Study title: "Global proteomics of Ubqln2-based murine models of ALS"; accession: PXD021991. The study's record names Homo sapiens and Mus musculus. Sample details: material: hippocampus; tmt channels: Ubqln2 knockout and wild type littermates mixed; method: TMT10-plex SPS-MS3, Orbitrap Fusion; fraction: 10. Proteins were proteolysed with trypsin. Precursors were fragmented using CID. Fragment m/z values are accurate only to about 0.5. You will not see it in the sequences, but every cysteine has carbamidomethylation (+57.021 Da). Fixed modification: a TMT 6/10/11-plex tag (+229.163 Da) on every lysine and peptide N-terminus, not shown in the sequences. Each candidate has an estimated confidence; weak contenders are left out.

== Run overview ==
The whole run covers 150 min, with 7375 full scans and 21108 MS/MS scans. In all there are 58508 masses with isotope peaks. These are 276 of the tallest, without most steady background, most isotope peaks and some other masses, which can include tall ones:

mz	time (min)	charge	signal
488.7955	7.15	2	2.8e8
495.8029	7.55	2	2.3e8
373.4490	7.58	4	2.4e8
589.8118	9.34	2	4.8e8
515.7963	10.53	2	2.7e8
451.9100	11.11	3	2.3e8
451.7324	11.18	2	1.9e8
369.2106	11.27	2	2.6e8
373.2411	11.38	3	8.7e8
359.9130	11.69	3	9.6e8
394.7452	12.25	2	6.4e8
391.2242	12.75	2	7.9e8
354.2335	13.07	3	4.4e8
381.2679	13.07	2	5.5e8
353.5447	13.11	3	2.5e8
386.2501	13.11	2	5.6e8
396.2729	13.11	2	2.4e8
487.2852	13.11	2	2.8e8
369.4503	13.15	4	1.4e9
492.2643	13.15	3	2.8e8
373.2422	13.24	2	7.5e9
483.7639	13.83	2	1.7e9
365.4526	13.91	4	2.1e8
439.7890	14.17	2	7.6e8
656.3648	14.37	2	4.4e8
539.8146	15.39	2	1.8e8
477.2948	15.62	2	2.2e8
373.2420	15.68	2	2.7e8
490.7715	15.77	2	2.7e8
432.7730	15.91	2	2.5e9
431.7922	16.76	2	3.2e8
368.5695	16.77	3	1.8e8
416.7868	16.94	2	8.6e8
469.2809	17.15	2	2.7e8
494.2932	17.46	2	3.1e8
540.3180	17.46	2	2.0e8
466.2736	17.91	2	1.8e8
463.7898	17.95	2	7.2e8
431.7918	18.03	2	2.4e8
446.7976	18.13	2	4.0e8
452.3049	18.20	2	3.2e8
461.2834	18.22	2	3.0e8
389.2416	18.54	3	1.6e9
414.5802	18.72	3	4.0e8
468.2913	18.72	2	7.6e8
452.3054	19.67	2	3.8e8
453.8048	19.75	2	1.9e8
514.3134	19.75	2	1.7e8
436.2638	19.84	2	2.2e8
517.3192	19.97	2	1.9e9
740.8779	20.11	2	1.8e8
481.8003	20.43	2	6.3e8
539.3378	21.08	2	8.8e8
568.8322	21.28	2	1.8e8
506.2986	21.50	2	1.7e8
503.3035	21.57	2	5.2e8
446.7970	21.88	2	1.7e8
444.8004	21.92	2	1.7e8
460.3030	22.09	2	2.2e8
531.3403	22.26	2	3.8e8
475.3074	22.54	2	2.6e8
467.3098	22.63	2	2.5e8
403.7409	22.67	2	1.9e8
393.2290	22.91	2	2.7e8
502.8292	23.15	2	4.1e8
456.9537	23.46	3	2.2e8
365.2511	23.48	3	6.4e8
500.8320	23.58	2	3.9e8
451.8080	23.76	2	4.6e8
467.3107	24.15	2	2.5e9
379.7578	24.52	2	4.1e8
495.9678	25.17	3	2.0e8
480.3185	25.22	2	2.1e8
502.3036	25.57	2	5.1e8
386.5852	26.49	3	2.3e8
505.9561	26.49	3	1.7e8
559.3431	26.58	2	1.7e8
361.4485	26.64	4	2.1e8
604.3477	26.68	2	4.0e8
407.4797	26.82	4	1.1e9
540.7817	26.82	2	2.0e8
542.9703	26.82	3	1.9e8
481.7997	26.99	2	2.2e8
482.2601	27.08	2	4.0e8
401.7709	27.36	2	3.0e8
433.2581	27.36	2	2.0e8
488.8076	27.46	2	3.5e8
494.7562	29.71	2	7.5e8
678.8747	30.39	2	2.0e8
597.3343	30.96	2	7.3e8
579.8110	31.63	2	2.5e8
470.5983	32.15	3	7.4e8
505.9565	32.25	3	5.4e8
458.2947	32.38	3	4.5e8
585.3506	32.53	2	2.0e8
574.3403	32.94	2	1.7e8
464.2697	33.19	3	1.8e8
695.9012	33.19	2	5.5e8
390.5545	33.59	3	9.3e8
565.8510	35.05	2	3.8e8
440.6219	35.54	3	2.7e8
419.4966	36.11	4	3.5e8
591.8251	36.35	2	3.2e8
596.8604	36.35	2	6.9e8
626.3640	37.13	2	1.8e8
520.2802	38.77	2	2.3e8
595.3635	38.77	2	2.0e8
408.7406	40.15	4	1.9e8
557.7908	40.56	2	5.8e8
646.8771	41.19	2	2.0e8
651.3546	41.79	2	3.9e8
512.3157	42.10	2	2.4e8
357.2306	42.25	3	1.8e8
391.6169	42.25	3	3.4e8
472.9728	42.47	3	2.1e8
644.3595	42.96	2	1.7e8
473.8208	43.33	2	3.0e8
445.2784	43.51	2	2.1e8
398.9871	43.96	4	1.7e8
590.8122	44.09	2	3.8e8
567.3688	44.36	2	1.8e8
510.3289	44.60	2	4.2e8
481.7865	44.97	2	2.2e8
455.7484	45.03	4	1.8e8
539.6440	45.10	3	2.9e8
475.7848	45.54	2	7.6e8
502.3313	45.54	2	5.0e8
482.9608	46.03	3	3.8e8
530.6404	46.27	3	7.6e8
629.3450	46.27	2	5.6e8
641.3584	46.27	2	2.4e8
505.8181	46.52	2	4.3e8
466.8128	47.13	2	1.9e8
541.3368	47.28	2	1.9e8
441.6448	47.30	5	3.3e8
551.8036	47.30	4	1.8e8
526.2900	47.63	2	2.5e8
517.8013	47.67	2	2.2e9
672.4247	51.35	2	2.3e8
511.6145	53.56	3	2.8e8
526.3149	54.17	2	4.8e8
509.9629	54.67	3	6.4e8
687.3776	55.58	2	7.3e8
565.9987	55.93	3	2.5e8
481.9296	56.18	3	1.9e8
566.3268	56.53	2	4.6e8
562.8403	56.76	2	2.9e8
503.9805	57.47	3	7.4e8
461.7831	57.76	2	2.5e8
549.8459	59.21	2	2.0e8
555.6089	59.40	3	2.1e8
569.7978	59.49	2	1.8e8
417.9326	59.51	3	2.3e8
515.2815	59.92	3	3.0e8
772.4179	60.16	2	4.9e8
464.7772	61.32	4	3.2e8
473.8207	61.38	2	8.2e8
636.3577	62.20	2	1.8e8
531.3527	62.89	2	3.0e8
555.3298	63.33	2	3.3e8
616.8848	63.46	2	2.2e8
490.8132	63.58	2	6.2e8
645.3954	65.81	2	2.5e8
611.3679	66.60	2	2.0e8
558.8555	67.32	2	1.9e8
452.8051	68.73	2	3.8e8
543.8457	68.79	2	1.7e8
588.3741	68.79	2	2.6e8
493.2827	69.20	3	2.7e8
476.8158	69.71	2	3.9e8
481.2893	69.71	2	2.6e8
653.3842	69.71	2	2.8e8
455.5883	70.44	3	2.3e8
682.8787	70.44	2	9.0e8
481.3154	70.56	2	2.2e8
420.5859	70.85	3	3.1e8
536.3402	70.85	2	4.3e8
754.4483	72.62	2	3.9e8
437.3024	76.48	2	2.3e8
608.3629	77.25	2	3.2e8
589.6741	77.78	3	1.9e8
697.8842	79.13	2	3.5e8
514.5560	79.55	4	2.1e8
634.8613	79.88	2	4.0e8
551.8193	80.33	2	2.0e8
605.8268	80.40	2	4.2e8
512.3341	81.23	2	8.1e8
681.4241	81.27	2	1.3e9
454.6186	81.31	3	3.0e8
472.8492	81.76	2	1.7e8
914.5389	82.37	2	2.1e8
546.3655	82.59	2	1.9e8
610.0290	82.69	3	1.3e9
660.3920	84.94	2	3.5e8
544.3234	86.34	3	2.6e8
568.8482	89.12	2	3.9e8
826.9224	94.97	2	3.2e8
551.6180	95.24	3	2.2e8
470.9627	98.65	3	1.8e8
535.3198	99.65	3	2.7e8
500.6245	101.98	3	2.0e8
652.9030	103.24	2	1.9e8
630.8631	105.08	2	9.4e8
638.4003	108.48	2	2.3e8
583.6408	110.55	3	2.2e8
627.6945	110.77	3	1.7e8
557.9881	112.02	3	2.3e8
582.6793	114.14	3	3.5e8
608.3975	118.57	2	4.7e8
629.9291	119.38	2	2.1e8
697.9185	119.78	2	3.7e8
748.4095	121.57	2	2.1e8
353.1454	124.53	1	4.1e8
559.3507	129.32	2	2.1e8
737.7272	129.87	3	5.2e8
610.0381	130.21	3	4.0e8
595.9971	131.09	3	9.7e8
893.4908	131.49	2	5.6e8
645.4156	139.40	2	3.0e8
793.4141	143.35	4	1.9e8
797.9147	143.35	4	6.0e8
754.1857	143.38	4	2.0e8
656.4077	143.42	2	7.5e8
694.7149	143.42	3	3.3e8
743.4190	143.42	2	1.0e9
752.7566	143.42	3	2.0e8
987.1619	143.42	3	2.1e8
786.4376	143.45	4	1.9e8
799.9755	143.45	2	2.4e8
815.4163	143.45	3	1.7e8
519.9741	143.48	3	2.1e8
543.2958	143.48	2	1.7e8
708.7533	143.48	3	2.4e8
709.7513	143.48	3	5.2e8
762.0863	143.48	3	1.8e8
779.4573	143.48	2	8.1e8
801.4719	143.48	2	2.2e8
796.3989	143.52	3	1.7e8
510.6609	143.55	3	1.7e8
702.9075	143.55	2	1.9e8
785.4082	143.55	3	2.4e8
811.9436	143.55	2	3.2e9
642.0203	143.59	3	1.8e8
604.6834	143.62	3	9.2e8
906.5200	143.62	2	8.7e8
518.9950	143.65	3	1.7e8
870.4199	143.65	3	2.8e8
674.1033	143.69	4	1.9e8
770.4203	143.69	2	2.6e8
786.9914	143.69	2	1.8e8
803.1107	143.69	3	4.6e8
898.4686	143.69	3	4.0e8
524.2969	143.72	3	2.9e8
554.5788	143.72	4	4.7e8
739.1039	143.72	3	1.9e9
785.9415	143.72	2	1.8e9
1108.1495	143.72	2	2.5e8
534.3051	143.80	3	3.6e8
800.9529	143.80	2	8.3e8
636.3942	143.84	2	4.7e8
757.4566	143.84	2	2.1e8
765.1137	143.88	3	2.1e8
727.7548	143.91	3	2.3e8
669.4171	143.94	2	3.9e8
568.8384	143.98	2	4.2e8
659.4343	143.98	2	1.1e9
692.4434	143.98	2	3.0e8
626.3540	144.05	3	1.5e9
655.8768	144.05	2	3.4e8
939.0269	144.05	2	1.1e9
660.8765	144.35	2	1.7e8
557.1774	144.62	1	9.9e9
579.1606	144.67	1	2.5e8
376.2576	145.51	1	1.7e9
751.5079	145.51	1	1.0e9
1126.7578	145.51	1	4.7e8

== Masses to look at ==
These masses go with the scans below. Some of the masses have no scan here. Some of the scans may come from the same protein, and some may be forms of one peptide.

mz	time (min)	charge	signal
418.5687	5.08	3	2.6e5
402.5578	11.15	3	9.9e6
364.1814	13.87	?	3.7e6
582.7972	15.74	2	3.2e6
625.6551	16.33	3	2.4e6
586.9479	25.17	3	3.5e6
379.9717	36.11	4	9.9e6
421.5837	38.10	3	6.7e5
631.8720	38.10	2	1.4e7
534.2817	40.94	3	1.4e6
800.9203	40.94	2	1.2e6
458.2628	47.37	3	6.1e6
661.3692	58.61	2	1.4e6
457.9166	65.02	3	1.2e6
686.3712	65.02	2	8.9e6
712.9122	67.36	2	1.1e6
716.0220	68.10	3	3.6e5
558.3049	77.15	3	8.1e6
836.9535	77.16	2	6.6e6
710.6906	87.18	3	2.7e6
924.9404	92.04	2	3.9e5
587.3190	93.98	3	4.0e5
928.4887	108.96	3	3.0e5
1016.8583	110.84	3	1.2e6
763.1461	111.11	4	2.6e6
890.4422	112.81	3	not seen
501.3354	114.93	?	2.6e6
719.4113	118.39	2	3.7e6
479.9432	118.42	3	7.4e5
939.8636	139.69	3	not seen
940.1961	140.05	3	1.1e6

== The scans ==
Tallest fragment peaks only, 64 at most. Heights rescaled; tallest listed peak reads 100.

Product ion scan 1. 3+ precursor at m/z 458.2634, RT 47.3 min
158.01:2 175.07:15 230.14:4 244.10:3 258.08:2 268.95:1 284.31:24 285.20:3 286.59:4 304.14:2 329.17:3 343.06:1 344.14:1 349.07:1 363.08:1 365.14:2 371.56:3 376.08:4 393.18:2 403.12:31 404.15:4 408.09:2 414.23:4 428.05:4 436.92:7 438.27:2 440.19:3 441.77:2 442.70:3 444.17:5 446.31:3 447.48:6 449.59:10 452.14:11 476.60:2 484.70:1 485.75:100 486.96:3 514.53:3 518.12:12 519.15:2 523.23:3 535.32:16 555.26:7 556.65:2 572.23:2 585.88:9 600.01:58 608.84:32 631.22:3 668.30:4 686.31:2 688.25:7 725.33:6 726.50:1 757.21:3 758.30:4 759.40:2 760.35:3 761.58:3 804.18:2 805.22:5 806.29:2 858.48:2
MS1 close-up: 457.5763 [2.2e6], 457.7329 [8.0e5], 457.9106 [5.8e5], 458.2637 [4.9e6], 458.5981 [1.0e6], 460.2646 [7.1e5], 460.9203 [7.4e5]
Possible sequences:
1. REGLGLDVER [confident]
Protein: NF-kappa-B-repressing factor (Nkrf, Q8BY02)
Fragment matches: y1-NH3 at 158.01 | y1 at 175.07 | y3 at 403.12 | y3 isotope at 404.15 | parent-H2O^3 at 452.14 | b7^2 at 485.75 | y4 at 518.12 | y4 isotope at 519.15 | b8^2 at 535.32 | b3-NH3 at 555.26 | b9^2 at 600.01 | y5 at 631.22 | b4-NH3 at 668.30 | y6 at 688.25

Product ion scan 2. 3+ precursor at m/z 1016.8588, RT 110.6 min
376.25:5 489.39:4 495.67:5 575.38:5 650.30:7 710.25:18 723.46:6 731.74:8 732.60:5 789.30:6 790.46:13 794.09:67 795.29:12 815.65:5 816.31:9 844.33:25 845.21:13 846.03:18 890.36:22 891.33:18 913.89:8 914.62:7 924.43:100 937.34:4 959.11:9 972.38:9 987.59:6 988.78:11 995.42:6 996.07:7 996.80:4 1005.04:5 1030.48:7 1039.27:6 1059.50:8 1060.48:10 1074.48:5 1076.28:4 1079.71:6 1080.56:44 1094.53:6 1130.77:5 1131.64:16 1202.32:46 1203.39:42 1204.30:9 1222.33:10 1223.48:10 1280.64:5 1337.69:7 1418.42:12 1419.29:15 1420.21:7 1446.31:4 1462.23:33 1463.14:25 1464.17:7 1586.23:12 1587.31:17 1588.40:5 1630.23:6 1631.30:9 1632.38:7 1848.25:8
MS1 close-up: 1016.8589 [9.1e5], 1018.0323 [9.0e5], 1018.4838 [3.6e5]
Possible sequences:
1. SAGASGETPSQPYPAPVYSQPEELK [confident]
Protein: Membrane-associated guanylate kinase, WW and PDZ domain-containing protein 2 (Magi2, Q9WVQ1)
Fragment matches: y1 at 376.25 | y2 at 489.39 | b12^2 at 650.30 | y10^2 at 710.25 | b13^2 at 731.74 | b7 at 789.30 | y12^2 at 794.09 | b15^2 at 816.31 | y5 at 844.33 | y5 isotope at 845.21 | b8 at 890.36 | b17^2 at 913.89 | y14^2 at 924.43 | y6 at 972.38 | b18^2 at 995.42 | y7 at 1059.50 | b10 at 1074.48 | y17^2 at 1080.56 | y18^2 at 1130.77 | b11 at 1202.32 | b11 isotope at 1203.39 | y8 at 1222.33 | y20^2 at 1223.48 | b23^2 at 1280.64 | y10 at 1418.42 | b13 at 1462.23 | b13 isotope at 1463.14

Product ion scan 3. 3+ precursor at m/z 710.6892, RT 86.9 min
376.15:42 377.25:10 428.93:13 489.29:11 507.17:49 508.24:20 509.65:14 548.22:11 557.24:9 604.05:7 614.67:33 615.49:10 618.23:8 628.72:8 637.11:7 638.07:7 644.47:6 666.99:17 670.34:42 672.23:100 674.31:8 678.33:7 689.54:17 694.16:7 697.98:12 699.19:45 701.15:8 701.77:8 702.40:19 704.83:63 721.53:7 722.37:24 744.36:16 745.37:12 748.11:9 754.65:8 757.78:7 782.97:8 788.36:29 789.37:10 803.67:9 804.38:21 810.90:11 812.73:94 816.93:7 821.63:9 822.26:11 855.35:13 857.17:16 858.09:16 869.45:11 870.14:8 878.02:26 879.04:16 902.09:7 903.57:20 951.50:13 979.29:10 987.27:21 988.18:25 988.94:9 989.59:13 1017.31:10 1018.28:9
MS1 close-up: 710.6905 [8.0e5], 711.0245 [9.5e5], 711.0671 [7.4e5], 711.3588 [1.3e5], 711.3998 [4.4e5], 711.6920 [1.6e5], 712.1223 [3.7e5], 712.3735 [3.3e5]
Possible sequences:
1. ASCPVLCSGNGQYMK [confident]
Protein: Teneurin-4 (Tenm4, Q3UHK6)
Fragment matches: y1 at 376.15 | y1 isotope at 377.25 | y2-H2O at 489.29 | y2 at 507.17 | y2 isotope at 508.24 | b3 at 548.22 | y8^2 at 557.24 | y9^2 at 637.11 | b11^2 at 666.99 | y3 at 670.34 | parent-H2O^3 at 704.83 | b5 at 744.36 | y12-H2O^2 at 782.97 | b13^2 at 812.73 | y5 at 855.35 | b14^2 at 878.02 | b7 at 1017.31

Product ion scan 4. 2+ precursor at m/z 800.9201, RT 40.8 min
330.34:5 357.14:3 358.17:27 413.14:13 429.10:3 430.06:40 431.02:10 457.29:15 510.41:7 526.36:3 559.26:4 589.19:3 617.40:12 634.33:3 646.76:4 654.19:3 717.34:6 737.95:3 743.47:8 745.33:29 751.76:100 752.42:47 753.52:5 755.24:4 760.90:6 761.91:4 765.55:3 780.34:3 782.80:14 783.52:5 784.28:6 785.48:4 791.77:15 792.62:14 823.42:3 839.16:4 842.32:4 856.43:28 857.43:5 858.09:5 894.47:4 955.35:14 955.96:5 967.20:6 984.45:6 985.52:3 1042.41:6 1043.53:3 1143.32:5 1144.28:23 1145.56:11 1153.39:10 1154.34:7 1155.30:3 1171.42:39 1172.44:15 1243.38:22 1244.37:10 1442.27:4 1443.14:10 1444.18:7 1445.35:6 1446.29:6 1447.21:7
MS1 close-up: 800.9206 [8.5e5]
Possible sequences:
1. QVCQPISEPASR [confident]
Protein: Oxysterol-binding protein 2 (Osbp2, Q5QNQ6)
Fragment matches: b1 at 358.17 | y4-NH3 at 413.14 | a2 at 429.10 | y4 at 430.06 | y4 isotope at 431.02 | b2 at 457.29 | y5 at 559.26 | a3 at 589.19 | b3 at 617.40 | a4 at 717.34 | b4 at 745.33 | parent-H2O^2 at 791.77 | b5 at 842.32 | y8 at 856.43 | y8 isotope at 857.43 | b6 at 955.35 | y9 at 984.45 | y9 isotope at 985.52 | b7 at 1042.41 | b7 isotope at 1043.53 | y10 at 1144.28 | b8-H2O at 1153.39 | b8 at 1171.42 | b8 isotope at 1172.44 | y11 at 1243.38 | y11 isotope at 1244.37

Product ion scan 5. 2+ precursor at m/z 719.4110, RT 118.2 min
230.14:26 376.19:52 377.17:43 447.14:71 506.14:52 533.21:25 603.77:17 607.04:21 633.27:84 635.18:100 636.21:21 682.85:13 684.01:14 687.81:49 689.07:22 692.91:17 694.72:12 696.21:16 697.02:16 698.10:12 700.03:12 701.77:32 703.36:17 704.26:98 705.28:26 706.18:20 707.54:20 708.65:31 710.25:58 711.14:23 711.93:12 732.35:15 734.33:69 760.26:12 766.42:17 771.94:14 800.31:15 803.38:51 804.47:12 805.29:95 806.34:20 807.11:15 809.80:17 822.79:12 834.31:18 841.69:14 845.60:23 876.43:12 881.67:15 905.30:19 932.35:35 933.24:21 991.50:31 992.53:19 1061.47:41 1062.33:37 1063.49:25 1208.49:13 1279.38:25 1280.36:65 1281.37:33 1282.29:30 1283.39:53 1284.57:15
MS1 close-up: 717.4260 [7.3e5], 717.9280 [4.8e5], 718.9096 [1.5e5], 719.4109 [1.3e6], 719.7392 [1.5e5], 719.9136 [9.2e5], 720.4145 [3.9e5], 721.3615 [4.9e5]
Possible sequences:
1. FEEVAWAK [confident]
Protein: Neuroligin 4-like (Nlgn4l, B0F2B4)
Fragment matches: y1 at 376.19 | y2 at 447.14 | b2 at 506.14 | y3 at 633.27 | b3 at 635.18 | b3 isotope at 636.21 | y4 at 704.26 | y4 isotope at 705.28 | parent-H2O^2 at 710.25 | b4 at 734.33 | y5 at 803.38 | y5 isotope at 804.47 | b5 at 805.29 | b5 isotope at 806.34 | y6 at 932.35 | y6 isotope at 933.24 | b6 at 991.50 | b6 isotope at 992.53 | y7 at 1061.47

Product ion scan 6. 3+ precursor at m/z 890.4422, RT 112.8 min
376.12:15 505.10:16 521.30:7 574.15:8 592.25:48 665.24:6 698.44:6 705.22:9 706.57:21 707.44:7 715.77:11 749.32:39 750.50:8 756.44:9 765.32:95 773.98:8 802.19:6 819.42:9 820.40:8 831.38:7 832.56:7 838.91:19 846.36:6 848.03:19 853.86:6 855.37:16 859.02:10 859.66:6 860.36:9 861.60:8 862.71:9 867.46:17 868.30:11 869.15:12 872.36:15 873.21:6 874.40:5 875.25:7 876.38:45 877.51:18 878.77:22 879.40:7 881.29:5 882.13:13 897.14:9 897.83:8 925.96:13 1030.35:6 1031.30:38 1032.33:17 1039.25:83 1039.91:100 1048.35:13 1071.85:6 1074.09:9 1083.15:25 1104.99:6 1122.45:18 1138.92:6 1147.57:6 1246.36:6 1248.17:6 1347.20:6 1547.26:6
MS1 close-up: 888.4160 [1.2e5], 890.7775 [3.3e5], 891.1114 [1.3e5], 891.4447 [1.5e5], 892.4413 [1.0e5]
Possible sequences:
1. ENDENCGPTTTVFVGNISEK [confident]
Protein: RNA-binding protein 25 (Rbm25, B2RY56)
Fragment matches: y1 at 376.12 | y2 at 505.10 | y3-H2O at 574.15 | y3 at 592.25 | b10-H2O^2 at 665.24 | y4 at 705.22 | b11-H2O^2 at 715.77 | b12-H2O^2 at 765.32 | y5 at 819.42 | b13-H2O^2 at 838.91 | b13^2 at 848.03 | y6 at 876.38 | y6 isotope at 877.51 | b14^2 at 897.14 | b15^2 at 925.96 | b7-NH3 at 1031.30 | b7-NH3 isotope at 1032.33 | b17^2 at 1039.91 | b7 at 1048.35 | b18-H2O^2 at 1074.09 | b18^2 at 1083.15 | y8 at 1122.45 | b9 at 1246.36

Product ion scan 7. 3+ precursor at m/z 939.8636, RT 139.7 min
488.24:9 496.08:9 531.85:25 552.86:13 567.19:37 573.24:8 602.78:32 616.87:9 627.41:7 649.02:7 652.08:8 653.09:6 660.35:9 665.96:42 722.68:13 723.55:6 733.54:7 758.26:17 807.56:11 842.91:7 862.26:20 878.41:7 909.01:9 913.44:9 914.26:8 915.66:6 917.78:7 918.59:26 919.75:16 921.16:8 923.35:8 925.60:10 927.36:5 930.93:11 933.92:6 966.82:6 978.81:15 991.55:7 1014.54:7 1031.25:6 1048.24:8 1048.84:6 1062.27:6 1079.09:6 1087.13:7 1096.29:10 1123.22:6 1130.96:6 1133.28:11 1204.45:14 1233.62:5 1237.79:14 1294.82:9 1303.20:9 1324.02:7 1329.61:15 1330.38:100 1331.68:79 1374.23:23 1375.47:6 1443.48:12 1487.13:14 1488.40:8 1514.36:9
Possible sequences:
1. LTESSDEAAAVALPEEELKK [confident]
Protein: Rab3 GTPase-activating protein catalytic subunit (Rab3gap1, A0A1D5RLG3)
Fragment matches: y4^2 at 488.24 | b7^2 at 496.08 | y5^2 at 552.86 | b9^2 at 567.19 | b3 at 573.24 | b10^2 at 602.78 | b11^2 at 652.08 | y7^2 at 665.96 | y10^2 at 807.56 | y11^2 at 842.91 | b6 at 862.26 | y12^2 at 878.41 | y14^2 at 978.81 | b8 at 1062.27 | b9 at 1133.28 | b10 at 1204.45 | y6 at 1233.62 | y19^2 at 1237.79 | b11 at 1303.20 | y7 at 1330.38 | b12 at 1374.23 | y8 at 1443.48

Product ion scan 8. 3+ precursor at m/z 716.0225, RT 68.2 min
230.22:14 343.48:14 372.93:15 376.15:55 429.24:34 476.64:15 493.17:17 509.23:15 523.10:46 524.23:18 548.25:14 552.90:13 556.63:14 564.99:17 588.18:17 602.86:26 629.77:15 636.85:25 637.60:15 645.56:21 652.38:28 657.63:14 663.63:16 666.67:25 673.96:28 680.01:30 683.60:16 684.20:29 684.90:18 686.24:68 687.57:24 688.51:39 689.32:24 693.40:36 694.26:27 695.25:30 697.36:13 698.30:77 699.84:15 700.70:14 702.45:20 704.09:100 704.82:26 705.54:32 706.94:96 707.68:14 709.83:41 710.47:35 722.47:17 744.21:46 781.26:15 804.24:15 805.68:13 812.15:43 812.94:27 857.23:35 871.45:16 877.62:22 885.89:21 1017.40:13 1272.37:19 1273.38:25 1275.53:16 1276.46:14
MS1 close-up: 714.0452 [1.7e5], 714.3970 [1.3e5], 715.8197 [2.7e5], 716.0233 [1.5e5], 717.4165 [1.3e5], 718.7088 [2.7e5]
Against scan 3, the neutral mass is about 16.00 Da heavier. Shared peaks include that scan's b3, b5, b7, b11^2 and y1. Moved by the same mass, divided by the ion's charge: scan 3's b14^2 to 885.89, y2 to 523.10, y3 to 686.24, y8^2 to 564.99.
Possible sequences:
1. ASCPVLCSGNGQYM(ox)K [confident]
Protein: Teneurin-4 (Tenm4, Q3UHK6)
Fragment matches: y1 at 376.15 | b6^2 at 429.24 | y6^2 at 493.17 | b7^2 at 509.23 | y2 at 523.10 | y2 isotope at 524.23 | b3 at 548.25 | b8^2 at 552.90 | y8^2 at 564.99 | b11-H2O^2 at 657.63 | b11^2 at 666.67 | y3 at 686.24 | parent-H2O^3 at 709.83 | b5 at 744.21 | b13^2 at 812.15 | b6 at 857.23 | y5 or y13-NH3^2 at 871.45 | b14^2 at 885.89 | b7 at 1017.40 | y9-NH3 at 1272.37 | b10 at 1275.53 | b10 isotope at 1276.46

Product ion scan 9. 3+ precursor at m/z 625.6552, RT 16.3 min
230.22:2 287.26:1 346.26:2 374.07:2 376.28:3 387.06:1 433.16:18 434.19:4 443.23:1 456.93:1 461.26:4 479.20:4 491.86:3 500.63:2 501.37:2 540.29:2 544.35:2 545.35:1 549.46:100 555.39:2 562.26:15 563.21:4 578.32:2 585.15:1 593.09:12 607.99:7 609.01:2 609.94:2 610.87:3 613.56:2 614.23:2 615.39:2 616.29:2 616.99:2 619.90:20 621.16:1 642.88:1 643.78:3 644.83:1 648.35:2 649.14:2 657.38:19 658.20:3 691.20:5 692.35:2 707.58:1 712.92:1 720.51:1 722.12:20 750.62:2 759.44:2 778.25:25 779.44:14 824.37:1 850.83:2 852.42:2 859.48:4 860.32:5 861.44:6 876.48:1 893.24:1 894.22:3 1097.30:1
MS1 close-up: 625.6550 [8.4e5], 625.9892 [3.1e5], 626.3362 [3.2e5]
Possible sequences:
1. RYTSSSADSEEGK [confident]
Protein: Teneurin-4 (Tenm4, Q3UHK6)
Fragment matches: y4^2 at 346.26 | y1 at 376.28 | y2 at 433.16 | y2 isotope at 434.19 | b7^2 at 491.86 | b8-H2O^2 at 540.29 | b8^2 at 549.46 | y3 at 562.26 | y3 isotope at 563.21 | b9^2 at 593.09 | parent-H2O^3 at 619.90 | b10-H2O^2 at 648.35 | b10^2 at 657.38 | y4 at 691.20 | y4 isotope at 692.35 | b11^2 at 722.12 | y5 at 778.25 | y5 isotope at 779.44

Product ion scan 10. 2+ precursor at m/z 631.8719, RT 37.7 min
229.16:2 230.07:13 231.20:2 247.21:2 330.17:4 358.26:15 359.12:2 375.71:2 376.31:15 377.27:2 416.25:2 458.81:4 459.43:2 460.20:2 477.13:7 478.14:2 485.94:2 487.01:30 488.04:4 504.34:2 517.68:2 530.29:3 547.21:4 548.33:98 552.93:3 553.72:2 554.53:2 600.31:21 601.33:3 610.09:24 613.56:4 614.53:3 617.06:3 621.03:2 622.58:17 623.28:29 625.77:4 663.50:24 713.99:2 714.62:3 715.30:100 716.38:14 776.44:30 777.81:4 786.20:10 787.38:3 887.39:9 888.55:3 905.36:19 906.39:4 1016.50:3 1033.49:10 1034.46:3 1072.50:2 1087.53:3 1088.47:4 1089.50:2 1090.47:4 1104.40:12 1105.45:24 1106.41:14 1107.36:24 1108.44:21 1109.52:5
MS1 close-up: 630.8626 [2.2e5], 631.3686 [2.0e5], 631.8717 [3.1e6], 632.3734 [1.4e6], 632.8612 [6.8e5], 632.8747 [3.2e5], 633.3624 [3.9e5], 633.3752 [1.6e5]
Possible sequences:
1. QELDATK [confident]
Protein: ERC protein 2 (Erc2, Q6PH08)
Fragment matches: a1 at 330.17 | b1 or y1-H2O at 358.26 | y1 at 376.31 | y1 isotope at 377.27 | y2 at 477.13 | y2 isotope at 478.14 | b2 at 487.01 | b2 isotope at 488.04 | y3-H2O at 530.29 | y3 at 548.33 | b3 at 600.31 | b3 isotope at 601.33 | parent-H2O^2 at 622.58 | y4 at 663.50 | b4 at 715.30 | b4 isotope at 716.38 | y5 at 776.44 | b5 at 786.20 | b5 isotope at 787.38 | b6 at 887.39 | y6 at 905.36 | y6 isotope at 906.39

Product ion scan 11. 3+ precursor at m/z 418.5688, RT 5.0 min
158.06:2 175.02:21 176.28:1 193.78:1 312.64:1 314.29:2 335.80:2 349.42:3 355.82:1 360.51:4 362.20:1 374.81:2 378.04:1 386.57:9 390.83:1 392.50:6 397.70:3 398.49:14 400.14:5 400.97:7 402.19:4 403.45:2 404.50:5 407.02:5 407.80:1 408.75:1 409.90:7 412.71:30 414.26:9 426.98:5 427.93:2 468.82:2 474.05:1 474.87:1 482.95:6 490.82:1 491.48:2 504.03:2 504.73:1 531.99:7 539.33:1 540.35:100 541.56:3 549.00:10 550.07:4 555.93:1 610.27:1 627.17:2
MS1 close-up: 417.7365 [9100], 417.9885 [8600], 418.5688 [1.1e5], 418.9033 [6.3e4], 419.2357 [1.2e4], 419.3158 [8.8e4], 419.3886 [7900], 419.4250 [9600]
Possible sequences:
1. RLQAEHDR [confident]
Protein: ERC protein 2 (Erc2, Q6PH08)
Fragment matches: y1 at 175.02 | parent-H2O^3 at 412.71 | b5^2 at 414.26 | b6^2 at 482.95 | b7^2 at 540.35

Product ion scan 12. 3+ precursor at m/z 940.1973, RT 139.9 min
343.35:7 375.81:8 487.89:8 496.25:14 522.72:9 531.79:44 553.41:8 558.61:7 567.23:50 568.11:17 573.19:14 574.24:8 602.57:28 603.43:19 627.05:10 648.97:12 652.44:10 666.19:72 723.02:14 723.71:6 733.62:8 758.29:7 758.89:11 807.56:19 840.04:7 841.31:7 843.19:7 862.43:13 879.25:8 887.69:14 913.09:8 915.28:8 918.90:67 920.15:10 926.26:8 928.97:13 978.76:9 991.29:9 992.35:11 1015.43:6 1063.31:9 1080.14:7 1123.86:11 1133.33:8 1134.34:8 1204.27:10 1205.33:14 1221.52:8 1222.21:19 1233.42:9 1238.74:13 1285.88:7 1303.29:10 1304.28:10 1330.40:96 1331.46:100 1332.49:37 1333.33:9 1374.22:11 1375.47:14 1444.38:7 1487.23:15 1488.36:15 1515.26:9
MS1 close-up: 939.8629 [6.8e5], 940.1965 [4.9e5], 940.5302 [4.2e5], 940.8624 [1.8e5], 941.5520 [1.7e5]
Possible sequences:
1. LTESSDEAAAVALPEEELKK picked at isotope +1 [confident]
Protein: Rab3 GTPase-activating protein catalytic subunit (Rab3gap1, A0A1D5RLG3)
Fragment matches: b1 at 343.35 | b7^2 at 496.25 | b8^2 at 531.79 | b9^2 at 567.23 | b3 at 573.19 | b10^2 at 602.57 | b11^2 at 652.44 | y7^2 at 666.19 | y2 at 733.62 | y10^2 at 807.56 | y11^2 at 843.19 | b6 at 862.43 | b16-H2O^2 at 913.09 | y14^2 at 978.76 | b7 at 991.29 | b9 at 1133.33 | b19^2 at 1221.52 | y6 at 1233.42 | y7 at 1330.40

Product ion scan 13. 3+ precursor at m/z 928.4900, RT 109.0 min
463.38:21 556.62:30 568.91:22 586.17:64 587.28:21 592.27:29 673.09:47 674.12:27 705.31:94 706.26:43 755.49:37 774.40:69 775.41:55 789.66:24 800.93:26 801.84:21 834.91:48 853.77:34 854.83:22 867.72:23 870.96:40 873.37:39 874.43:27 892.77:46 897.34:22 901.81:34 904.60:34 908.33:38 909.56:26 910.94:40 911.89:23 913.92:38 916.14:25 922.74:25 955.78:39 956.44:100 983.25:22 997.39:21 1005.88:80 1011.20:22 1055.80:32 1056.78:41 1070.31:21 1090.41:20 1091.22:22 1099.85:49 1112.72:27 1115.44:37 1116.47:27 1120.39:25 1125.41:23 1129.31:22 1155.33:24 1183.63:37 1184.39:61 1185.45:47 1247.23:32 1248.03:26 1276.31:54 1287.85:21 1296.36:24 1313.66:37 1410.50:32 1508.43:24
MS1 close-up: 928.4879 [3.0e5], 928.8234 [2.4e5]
Possible sequences:
1. LSRPGMALGAPEVCNQVTSPQSVR [probable]
Protein: R3H domain-containing protein 2 (R3hdm2, Q80TM6)
Fragment matches: b9^2 at 556.62 | y5 or b3 at 586.17 | b10^2 at 592.27 | y6 at 673.09 | y6 isotope at 674.12 | b12^2 at 705.31 | y7 at 774.40 | y14^2 at 800.93 | b14^2 at 834.91 | y8 at 873.37 | y8 isotope at 874.43 | parent-H2O^3 at 922.74 | b16^2 at 955.78 | b17^2 at 1005.88 | b18^2 at 1055.80 | b19-H2O^2 or y21-H2O^2 at 1090.41 | y21^2 or b19^2 at 1099.85 | b9 at 1112.72 | y10 at 1115.44 | y10 isotope at 1116.47 | b10 at 1183.63

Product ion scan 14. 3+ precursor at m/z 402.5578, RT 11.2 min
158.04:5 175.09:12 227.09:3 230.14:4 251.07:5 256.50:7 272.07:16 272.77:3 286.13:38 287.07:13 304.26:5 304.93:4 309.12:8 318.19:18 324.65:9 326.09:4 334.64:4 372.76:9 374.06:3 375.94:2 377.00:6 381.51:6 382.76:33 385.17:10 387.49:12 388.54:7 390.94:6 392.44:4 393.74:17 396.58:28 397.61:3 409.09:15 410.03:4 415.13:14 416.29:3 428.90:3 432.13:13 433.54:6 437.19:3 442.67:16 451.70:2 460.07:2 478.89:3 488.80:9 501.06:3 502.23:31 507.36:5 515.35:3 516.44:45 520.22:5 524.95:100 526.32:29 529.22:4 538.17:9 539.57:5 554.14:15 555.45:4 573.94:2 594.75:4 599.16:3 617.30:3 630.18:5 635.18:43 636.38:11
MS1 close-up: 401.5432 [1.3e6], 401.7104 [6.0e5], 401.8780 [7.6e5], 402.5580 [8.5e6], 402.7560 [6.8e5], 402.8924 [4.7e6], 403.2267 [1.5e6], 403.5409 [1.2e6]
Possible sequences:
1. GQRPESFR [confident]
Protein: Sigma intracellular receptor 2 (Tmem97, Q8VD00)
Fragment matches: y1 at 175.09 | b3^2 at 286.13 | y5^2 at 318.19 | b4^2 at 334.64 | y3 at 409.09 | y3 isotope at 410.03 | b2 at 415.13 | b2 isotope at 416.29 | b6^2 at 442.67 | b7^2 at 516.44 | y4 at 538.17 | b3-NH3 at 554.14 | y5 at 635.18 | y5 isotope at 636.38

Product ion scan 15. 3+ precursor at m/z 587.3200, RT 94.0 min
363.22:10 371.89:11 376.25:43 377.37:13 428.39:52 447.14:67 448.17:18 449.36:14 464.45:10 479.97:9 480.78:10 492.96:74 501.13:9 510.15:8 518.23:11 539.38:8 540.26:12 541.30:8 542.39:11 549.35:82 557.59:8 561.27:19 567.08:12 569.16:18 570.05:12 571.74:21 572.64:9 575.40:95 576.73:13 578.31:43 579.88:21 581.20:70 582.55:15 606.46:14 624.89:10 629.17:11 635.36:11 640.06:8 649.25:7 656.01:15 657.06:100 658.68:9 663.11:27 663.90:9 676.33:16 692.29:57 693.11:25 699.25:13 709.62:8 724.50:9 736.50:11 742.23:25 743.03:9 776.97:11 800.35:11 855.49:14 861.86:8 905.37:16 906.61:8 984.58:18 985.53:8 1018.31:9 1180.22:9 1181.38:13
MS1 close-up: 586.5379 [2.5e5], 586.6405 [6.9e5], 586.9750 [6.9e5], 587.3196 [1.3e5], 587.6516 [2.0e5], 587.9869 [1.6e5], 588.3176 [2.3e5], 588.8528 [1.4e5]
Possible sequences:
1. VGDQIIEINGESTR [confident]
Protein: Membrane-associated guanylate kinase, WW and PDZ domain-containing protein 2 (Magi2, Q9WVQ1)
Fragment matches: y3 at 363.22 | b6^2 at 428.39 | b7^2 at 492.96 | y5 or b8^2 at 549.35 | parent-H2O^3 at 581.20 | b9^2 at 606.46 | b4 at 629.17 | y6 at 663.11 | b11^2 at 699.25 | b6 at 855.49 | y8 at 905.37 | b7 at 984.58 | b7 isotope at 985.53 | y9 at 1018.31

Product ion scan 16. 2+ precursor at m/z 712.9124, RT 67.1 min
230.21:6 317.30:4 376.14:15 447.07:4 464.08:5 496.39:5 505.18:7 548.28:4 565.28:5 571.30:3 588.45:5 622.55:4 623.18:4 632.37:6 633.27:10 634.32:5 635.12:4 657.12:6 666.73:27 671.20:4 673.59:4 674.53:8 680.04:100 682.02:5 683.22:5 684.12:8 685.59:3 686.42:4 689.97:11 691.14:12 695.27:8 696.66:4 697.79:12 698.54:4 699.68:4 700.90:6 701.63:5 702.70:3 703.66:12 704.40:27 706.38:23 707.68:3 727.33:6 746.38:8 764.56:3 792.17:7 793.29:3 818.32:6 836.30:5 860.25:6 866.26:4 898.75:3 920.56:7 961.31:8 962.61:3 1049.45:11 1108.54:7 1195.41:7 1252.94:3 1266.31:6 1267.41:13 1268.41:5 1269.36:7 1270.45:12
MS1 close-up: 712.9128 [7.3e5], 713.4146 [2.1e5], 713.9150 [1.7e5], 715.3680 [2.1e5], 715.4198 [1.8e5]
Possible sequences:
1. SFTNIQEK [confident]
Protein: Distal membrane-arm assembly complex protein 2 (Dmac2, Q9D7K5)
Fragment matches: y1 at 376.14 | b2 at 464.08 | y2 at 505.18 | b3 at 565.28 | y3 at 633.27 | y3 isotope at 634.32 | parent-H2O^2 at 703.66 | y4 at 746.38 | y6 at 961.31 | b7 at 1049.45 | y7 at 1108.54

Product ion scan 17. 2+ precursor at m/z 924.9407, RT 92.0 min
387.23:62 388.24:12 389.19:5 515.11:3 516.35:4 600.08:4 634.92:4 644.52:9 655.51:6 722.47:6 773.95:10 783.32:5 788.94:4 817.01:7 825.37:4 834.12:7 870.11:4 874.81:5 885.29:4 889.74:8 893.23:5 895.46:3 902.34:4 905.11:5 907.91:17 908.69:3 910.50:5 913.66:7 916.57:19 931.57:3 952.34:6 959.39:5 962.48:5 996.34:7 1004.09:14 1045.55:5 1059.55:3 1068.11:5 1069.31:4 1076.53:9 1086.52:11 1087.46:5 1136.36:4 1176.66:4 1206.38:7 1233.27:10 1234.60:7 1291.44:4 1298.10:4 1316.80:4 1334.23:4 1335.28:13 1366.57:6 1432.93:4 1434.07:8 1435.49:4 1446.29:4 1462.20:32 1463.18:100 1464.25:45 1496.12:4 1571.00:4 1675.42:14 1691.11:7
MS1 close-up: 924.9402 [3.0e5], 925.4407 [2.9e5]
Possible sequences:
1. WVEENAGAFGGDPDR [confident]
Protein: Neuroligin 4-like (Nlgn4l, B0F2B4)
Fragment matches: y3 at 387.23 | b3 at 644.52 | y10 at 962.48 | y11-NH3 at 1059.55 | y11 at 1076.53 | b8 at 1086.52 | b8 isotope at 1087.46

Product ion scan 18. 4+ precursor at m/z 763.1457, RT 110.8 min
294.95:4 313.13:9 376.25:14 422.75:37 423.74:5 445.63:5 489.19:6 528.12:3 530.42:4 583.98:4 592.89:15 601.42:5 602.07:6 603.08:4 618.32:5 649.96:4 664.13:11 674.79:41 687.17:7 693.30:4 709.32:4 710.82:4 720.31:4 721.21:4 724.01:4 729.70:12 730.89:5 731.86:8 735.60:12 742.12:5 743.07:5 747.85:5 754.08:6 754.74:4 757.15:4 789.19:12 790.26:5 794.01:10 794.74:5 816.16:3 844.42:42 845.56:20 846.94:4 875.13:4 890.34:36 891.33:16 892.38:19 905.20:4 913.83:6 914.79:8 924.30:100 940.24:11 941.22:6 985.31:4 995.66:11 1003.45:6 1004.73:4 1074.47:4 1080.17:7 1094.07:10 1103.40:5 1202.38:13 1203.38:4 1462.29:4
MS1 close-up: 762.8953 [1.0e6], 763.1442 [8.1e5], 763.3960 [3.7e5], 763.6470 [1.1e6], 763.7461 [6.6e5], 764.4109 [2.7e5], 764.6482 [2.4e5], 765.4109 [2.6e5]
Possible sequences:
1. SAGASGETPSQPYPAPVYSQPEELK picked at isotope +1 [confident]
Protein: Membrane-associated guanylate kinase, WW and PDZ domain-containing protein 2 (Magi2, Q9WVQ1)
Fragment matches: y1 at 376.25 | y5^2 at 422.75 | y2 at 489.19 | y7^2 at 530.42 | y3 at 618.32 | b13^2 at 731.86 | b7 at 789.19 | b7 isotope at 790.26 | y12^2 at 794.01 | y5 at 844.42 | y5 isotope at 845.56 | b8 at 890.34 | b8 isotope at 891.33 | b17^2 at 913.83 | y14-H2O^2 at 914.79 | y14^2 at 924.30 | b18^2 at 995.66 | b10 at 1074.47 | y17^2 at 1080.17 | b20-H2O^2 at 1094.07 | b11 at 1202.38 | b11 isotope at 1203.38

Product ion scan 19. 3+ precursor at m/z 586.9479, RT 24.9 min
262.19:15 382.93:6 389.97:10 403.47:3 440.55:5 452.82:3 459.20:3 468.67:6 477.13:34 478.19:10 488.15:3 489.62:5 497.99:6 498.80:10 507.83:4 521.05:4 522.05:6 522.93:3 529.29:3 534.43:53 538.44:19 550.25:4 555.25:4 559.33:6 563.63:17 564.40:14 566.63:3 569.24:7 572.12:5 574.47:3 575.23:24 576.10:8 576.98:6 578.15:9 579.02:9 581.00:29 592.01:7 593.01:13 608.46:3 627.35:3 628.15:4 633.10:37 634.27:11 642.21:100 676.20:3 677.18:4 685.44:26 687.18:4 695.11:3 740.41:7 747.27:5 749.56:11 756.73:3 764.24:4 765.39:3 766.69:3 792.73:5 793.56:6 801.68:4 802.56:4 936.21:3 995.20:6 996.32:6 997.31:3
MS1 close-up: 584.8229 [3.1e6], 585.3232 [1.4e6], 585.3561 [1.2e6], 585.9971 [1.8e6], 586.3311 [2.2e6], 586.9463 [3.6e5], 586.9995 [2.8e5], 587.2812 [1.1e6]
Possible sequences:
1. YQSSQGDMGVSQSR [confident]
Protein: Protein TANC2 (Tanc2, A2A690)
Fragment matches: y2 at 262.19 | y3 at 389.97 | y9^2 at 468.67 | y4 at 477.13 | y4 isotope at 478.19 | b2 at 521.05 | b8^2 at 563.63 | parent-H2O^3 at 581.00 | y6 at 633.10 | y6 isotope at 634.27 | b10^2 at 642.21 | b4-H2O at 677.18 | b11^2 at 685.44 | b4 at 695.11 | b12^2 at 749.56 | y7 at 764.24 | y9 at 936.21 | b7 at 995.20

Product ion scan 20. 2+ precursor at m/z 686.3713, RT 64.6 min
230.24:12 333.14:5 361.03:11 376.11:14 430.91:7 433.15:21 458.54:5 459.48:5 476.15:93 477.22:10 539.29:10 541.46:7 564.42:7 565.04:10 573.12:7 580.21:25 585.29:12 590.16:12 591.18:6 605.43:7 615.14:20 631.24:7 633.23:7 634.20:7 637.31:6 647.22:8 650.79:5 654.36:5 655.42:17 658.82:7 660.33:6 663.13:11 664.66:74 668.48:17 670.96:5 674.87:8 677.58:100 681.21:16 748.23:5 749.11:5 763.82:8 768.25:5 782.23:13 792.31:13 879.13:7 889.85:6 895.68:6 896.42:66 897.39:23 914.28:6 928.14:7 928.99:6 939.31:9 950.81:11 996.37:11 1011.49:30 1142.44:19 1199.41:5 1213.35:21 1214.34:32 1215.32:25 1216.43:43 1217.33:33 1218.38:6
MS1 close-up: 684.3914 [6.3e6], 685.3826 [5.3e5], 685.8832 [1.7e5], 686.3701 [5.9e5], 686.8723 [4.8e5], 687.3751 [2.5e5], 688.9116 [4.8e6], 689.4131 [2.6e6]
Possible sequences:
1. MDNTTFGK [confident]
Protein: Protein TANC2 (Tanc2, A2A690)
Fragment matches: a1 at 333.14 | b1 at 361.03 | y1 at 376.11 | y2 at 433.15 | b2 at 476.15 | b2 isotope at 477.22 | b3-NH3 at 573.12 | y3 at 580.21 | b3 at 590.16 | b3 isotope at 591.18 | parent-H2O^2 at 677.58 | y4 at 681.21 | y5 at 782.23 | b5 at 792.31 | y6 at 896.42 | y6 isotope at 897.39 | b6 at 939.31 | b7 at 996.37 | y7 at 1011.49

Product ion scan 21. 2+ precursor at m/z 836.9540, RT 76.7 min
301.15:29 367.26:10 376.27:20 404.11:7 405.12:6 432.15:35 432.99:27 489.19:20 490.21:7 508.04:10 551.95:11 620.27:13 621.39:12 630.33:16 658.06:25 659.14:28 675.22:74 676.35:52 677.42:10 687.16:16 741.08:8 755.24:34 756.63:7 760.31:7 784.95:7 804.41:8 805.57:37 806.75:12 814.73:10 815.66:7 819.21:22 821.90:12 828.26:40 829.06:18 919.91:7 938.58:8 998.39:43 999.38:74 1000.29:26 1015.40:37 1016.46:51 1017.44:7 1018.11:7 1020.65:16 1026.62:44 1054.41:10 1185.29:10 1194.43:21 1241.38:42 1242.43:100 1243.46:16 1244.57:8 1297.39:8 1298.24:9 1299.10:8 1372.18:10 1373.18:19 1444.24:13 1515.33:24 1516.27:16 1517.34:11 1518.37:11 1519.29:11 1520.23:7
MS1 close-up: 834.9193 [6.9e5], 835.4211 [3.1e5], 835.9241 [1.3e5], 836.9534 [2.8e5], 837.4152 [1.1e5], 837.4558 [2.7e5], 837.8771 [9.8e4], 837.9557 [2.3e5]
Possible sequences:
1. AMPEPQDGELK [confident]
Protein: Synaptic vesicle membrane protein VAT-1 homolog-like (Vat1l, Q80TB8)
Fragment matches: b1 at 301.15 | y1 at 376.27 | a2 at 404.11 | b2 at 432.15 | y2 at 489.19 | y2 isotope at 490.21 | a4 at 630.33 | b4 at 658.06 | y4 at 675.22 | b5 at 755.24 | parent-H2O^2 at 828.26 | b7 at 998.39 | y7 at 1015.40 | y9 at 1241.38 | b10 at 1297.39

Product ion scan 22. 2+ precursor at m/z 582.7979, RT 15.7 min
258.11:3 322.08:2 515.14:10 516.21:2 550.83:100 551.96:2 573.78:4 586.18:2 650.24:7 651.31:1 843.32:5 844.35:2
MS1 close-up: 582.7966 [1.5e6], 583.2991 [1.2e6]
Possible sequences:
1. LGDAQEM(ox)R [probable]
Protein: Synaptic vesicle membrane protein VAT-1 homolog-like (Vat1l, Q80TB8)
Fragment matches: y2 at 322.08 | b3 at 515.14 | b3 isotope at 516.21 | parent-H2O^2 at 573.78 | b4 at 586.18 | y5 at 650.24 | y5 isotope at 651.31 | b6 at 843.32 | b6 isotope at 844.35

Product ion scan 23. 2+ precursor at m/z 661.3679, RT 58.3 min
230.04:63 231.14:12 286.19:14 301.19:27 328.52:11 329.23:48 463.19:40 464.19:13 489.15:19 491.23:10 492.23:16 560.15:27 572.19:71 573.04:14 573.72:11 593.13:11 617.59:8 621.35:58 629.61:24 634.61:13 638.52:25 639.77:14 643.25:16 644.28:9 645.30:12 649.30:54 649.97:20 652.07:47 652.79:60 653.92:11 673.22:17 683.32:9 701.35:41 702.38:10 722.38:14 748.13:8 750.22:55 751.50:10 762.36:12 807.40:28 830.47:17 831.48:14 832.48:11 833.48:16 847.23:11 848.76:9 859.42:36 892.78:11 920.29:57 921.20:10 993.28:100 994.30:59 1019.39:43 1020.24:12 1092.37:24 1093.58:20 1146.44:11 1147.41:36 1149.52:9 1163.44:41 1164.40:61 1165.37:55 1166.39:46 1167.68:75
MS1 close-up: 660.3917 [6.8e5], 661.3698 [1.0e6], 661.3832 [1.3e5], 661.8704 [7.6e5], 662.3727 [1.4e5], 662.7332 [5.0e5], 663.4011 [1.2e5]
Possible sequences:
1. VYEEGLVQR [confident]
Protein: Tyrosine-protein phosphatase non-receptor type 3 (Ptpn3, A2ALK8)
Fragment matches: a1 at 301.19 | b1 at 329.23 | b2 at 492.23 | y5 at 572.19 | y5 isotope at 573.04 | a3 at 593.13 | b3 at 621.35 | parent-H2O^2 at 652.07 | y6-H2O at 683.32 | y6 at 701.35 | y6 isotope at 702.38 | b4 at 750.22 | b5 at 807.40 | y7 at 830.47 | b6 at 920.29 | b6 isotope at 921.20 | y8 at 993.28 | y8 isotope at 994.30 | b7 at 1019.39 | b7 isotope at 1020.24 | b8 at 1147.41

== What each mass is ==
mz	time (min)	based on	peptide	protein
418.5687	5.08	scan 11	RLQAEHDR	Erc2
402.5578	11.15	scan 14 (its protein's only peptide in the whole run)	GQRPESFR	Tmem97 (rests on one peptide)
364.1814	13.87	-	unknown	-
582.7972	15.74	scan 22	LGDAQEM(ox)R	Vat1l
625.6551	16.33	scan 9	RYTSSSADSEEGK	Tenm4
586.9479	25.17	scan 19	YQSSQGDMGVSQSR	Tanc2
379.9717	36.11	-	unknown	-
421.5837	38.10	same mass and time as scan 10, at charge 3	QELDATK	Erc2
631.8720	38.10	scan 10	QELDATK	Erc2
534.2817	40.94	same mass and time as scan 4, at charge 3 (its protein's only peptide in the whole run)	QVCQPISEPASR	Osbp2 (rests on one peptide)
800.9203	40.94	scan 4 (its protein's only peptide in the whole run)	QVCQPISEPASR	Osbp2 (rests on one peptide)
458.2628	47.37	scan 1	REGLGLDVER	Nkrf
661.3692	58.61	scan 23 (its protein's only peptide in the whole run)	VYEEGLVQR	Ptpn3 (rests on one peptide)
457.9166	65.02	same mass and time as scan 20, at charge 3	MDNTTFGK	Tanc2
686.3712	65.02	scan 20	MDNTTFGK	Tanc2
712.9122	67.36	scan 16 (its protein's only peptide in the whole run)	SFTNIQEK	Dmac2 (rests on one peptide)
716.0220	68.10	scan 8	ASCPVLCSGNGQYM(ox)K	Tenm4
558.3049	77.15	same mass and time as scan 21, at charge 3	AMPEPQDGELK	Vat1l
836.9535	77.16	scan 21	AMPEPQDGELK	Vat1l
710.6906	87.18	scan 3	ASCPVLCSGNGQYMK	Tenm4
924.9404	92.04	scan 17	WVEENAGAFGGDPDR	Nlgn4l
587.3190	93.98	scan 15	VGDQIIEINGESTR	Magi2
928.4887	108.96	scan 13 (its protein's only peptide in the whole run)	LSRPGMALGAPEVCNQVTSPQSVR	R3hdm2 (rests on one peptide)
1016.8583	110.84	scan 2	SAGASGETPSQPYPAPVYSQPEELK	Magi2
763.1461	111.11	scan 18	SAGASGETPSQPYPAPVYSQPEELK picked at isotope +1	Magi2
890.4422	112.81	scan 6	ENDENCGPTTTVFVGNISEK	Rbm25
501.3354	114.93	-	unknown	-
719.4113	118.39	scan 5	FEEVAWAK	Nlgn4l
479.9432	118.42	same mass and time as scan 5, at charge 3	FEEVAWAK	Nlgn4l
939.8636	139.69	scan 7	LTESSDEAAAVALPEEELKK	Rab3gap1
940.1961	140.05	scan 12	LTESSDEAAAVALPEEELKK picked at isotope +1	Rab3gap1

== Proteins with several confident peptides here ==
- Scans 2, 15 and 18: 2 peptides of Membrane-associated guanylate kinase, WW and PDZ domain-containing protein 2 (Magi2, Q9WVQ1). These scans cover residues 259-283 and 1182-1195 of its 1275 residues.
- Scans 3, 8 and 9: 2 peptides of Teneurin-4 (Tenm4, Q3UHK6). These scans cover residues 21-33 and 597-611 of its 2771 residues.
- Scans 5 and 17: 2 peptides of Neuroligin 4-like (Nlgn4l, B0F2B4). These scans cover residues 242-256 and 627-634 of its 945 residues.
- Scans 10 and 11: 2 peptides of ERC protein 2 (Erc2, Q6PH08). These scans cover residues 265-272 and 814-820 of its 957 residues.
- Scans 19 and 20: 2 peptides of Protein TANC2 (Tanc2, A2A690). These scans cover residues 634-641 and 1648-1661 of its 1994 residues.
- Scans 21 and 22: 2 peptides of Synaptic vesicle membrane protein VAT-1 homolog-like (Vat1l, Q80TB8). These scans cover residues 34-41 and 60-70 of its 417 residues.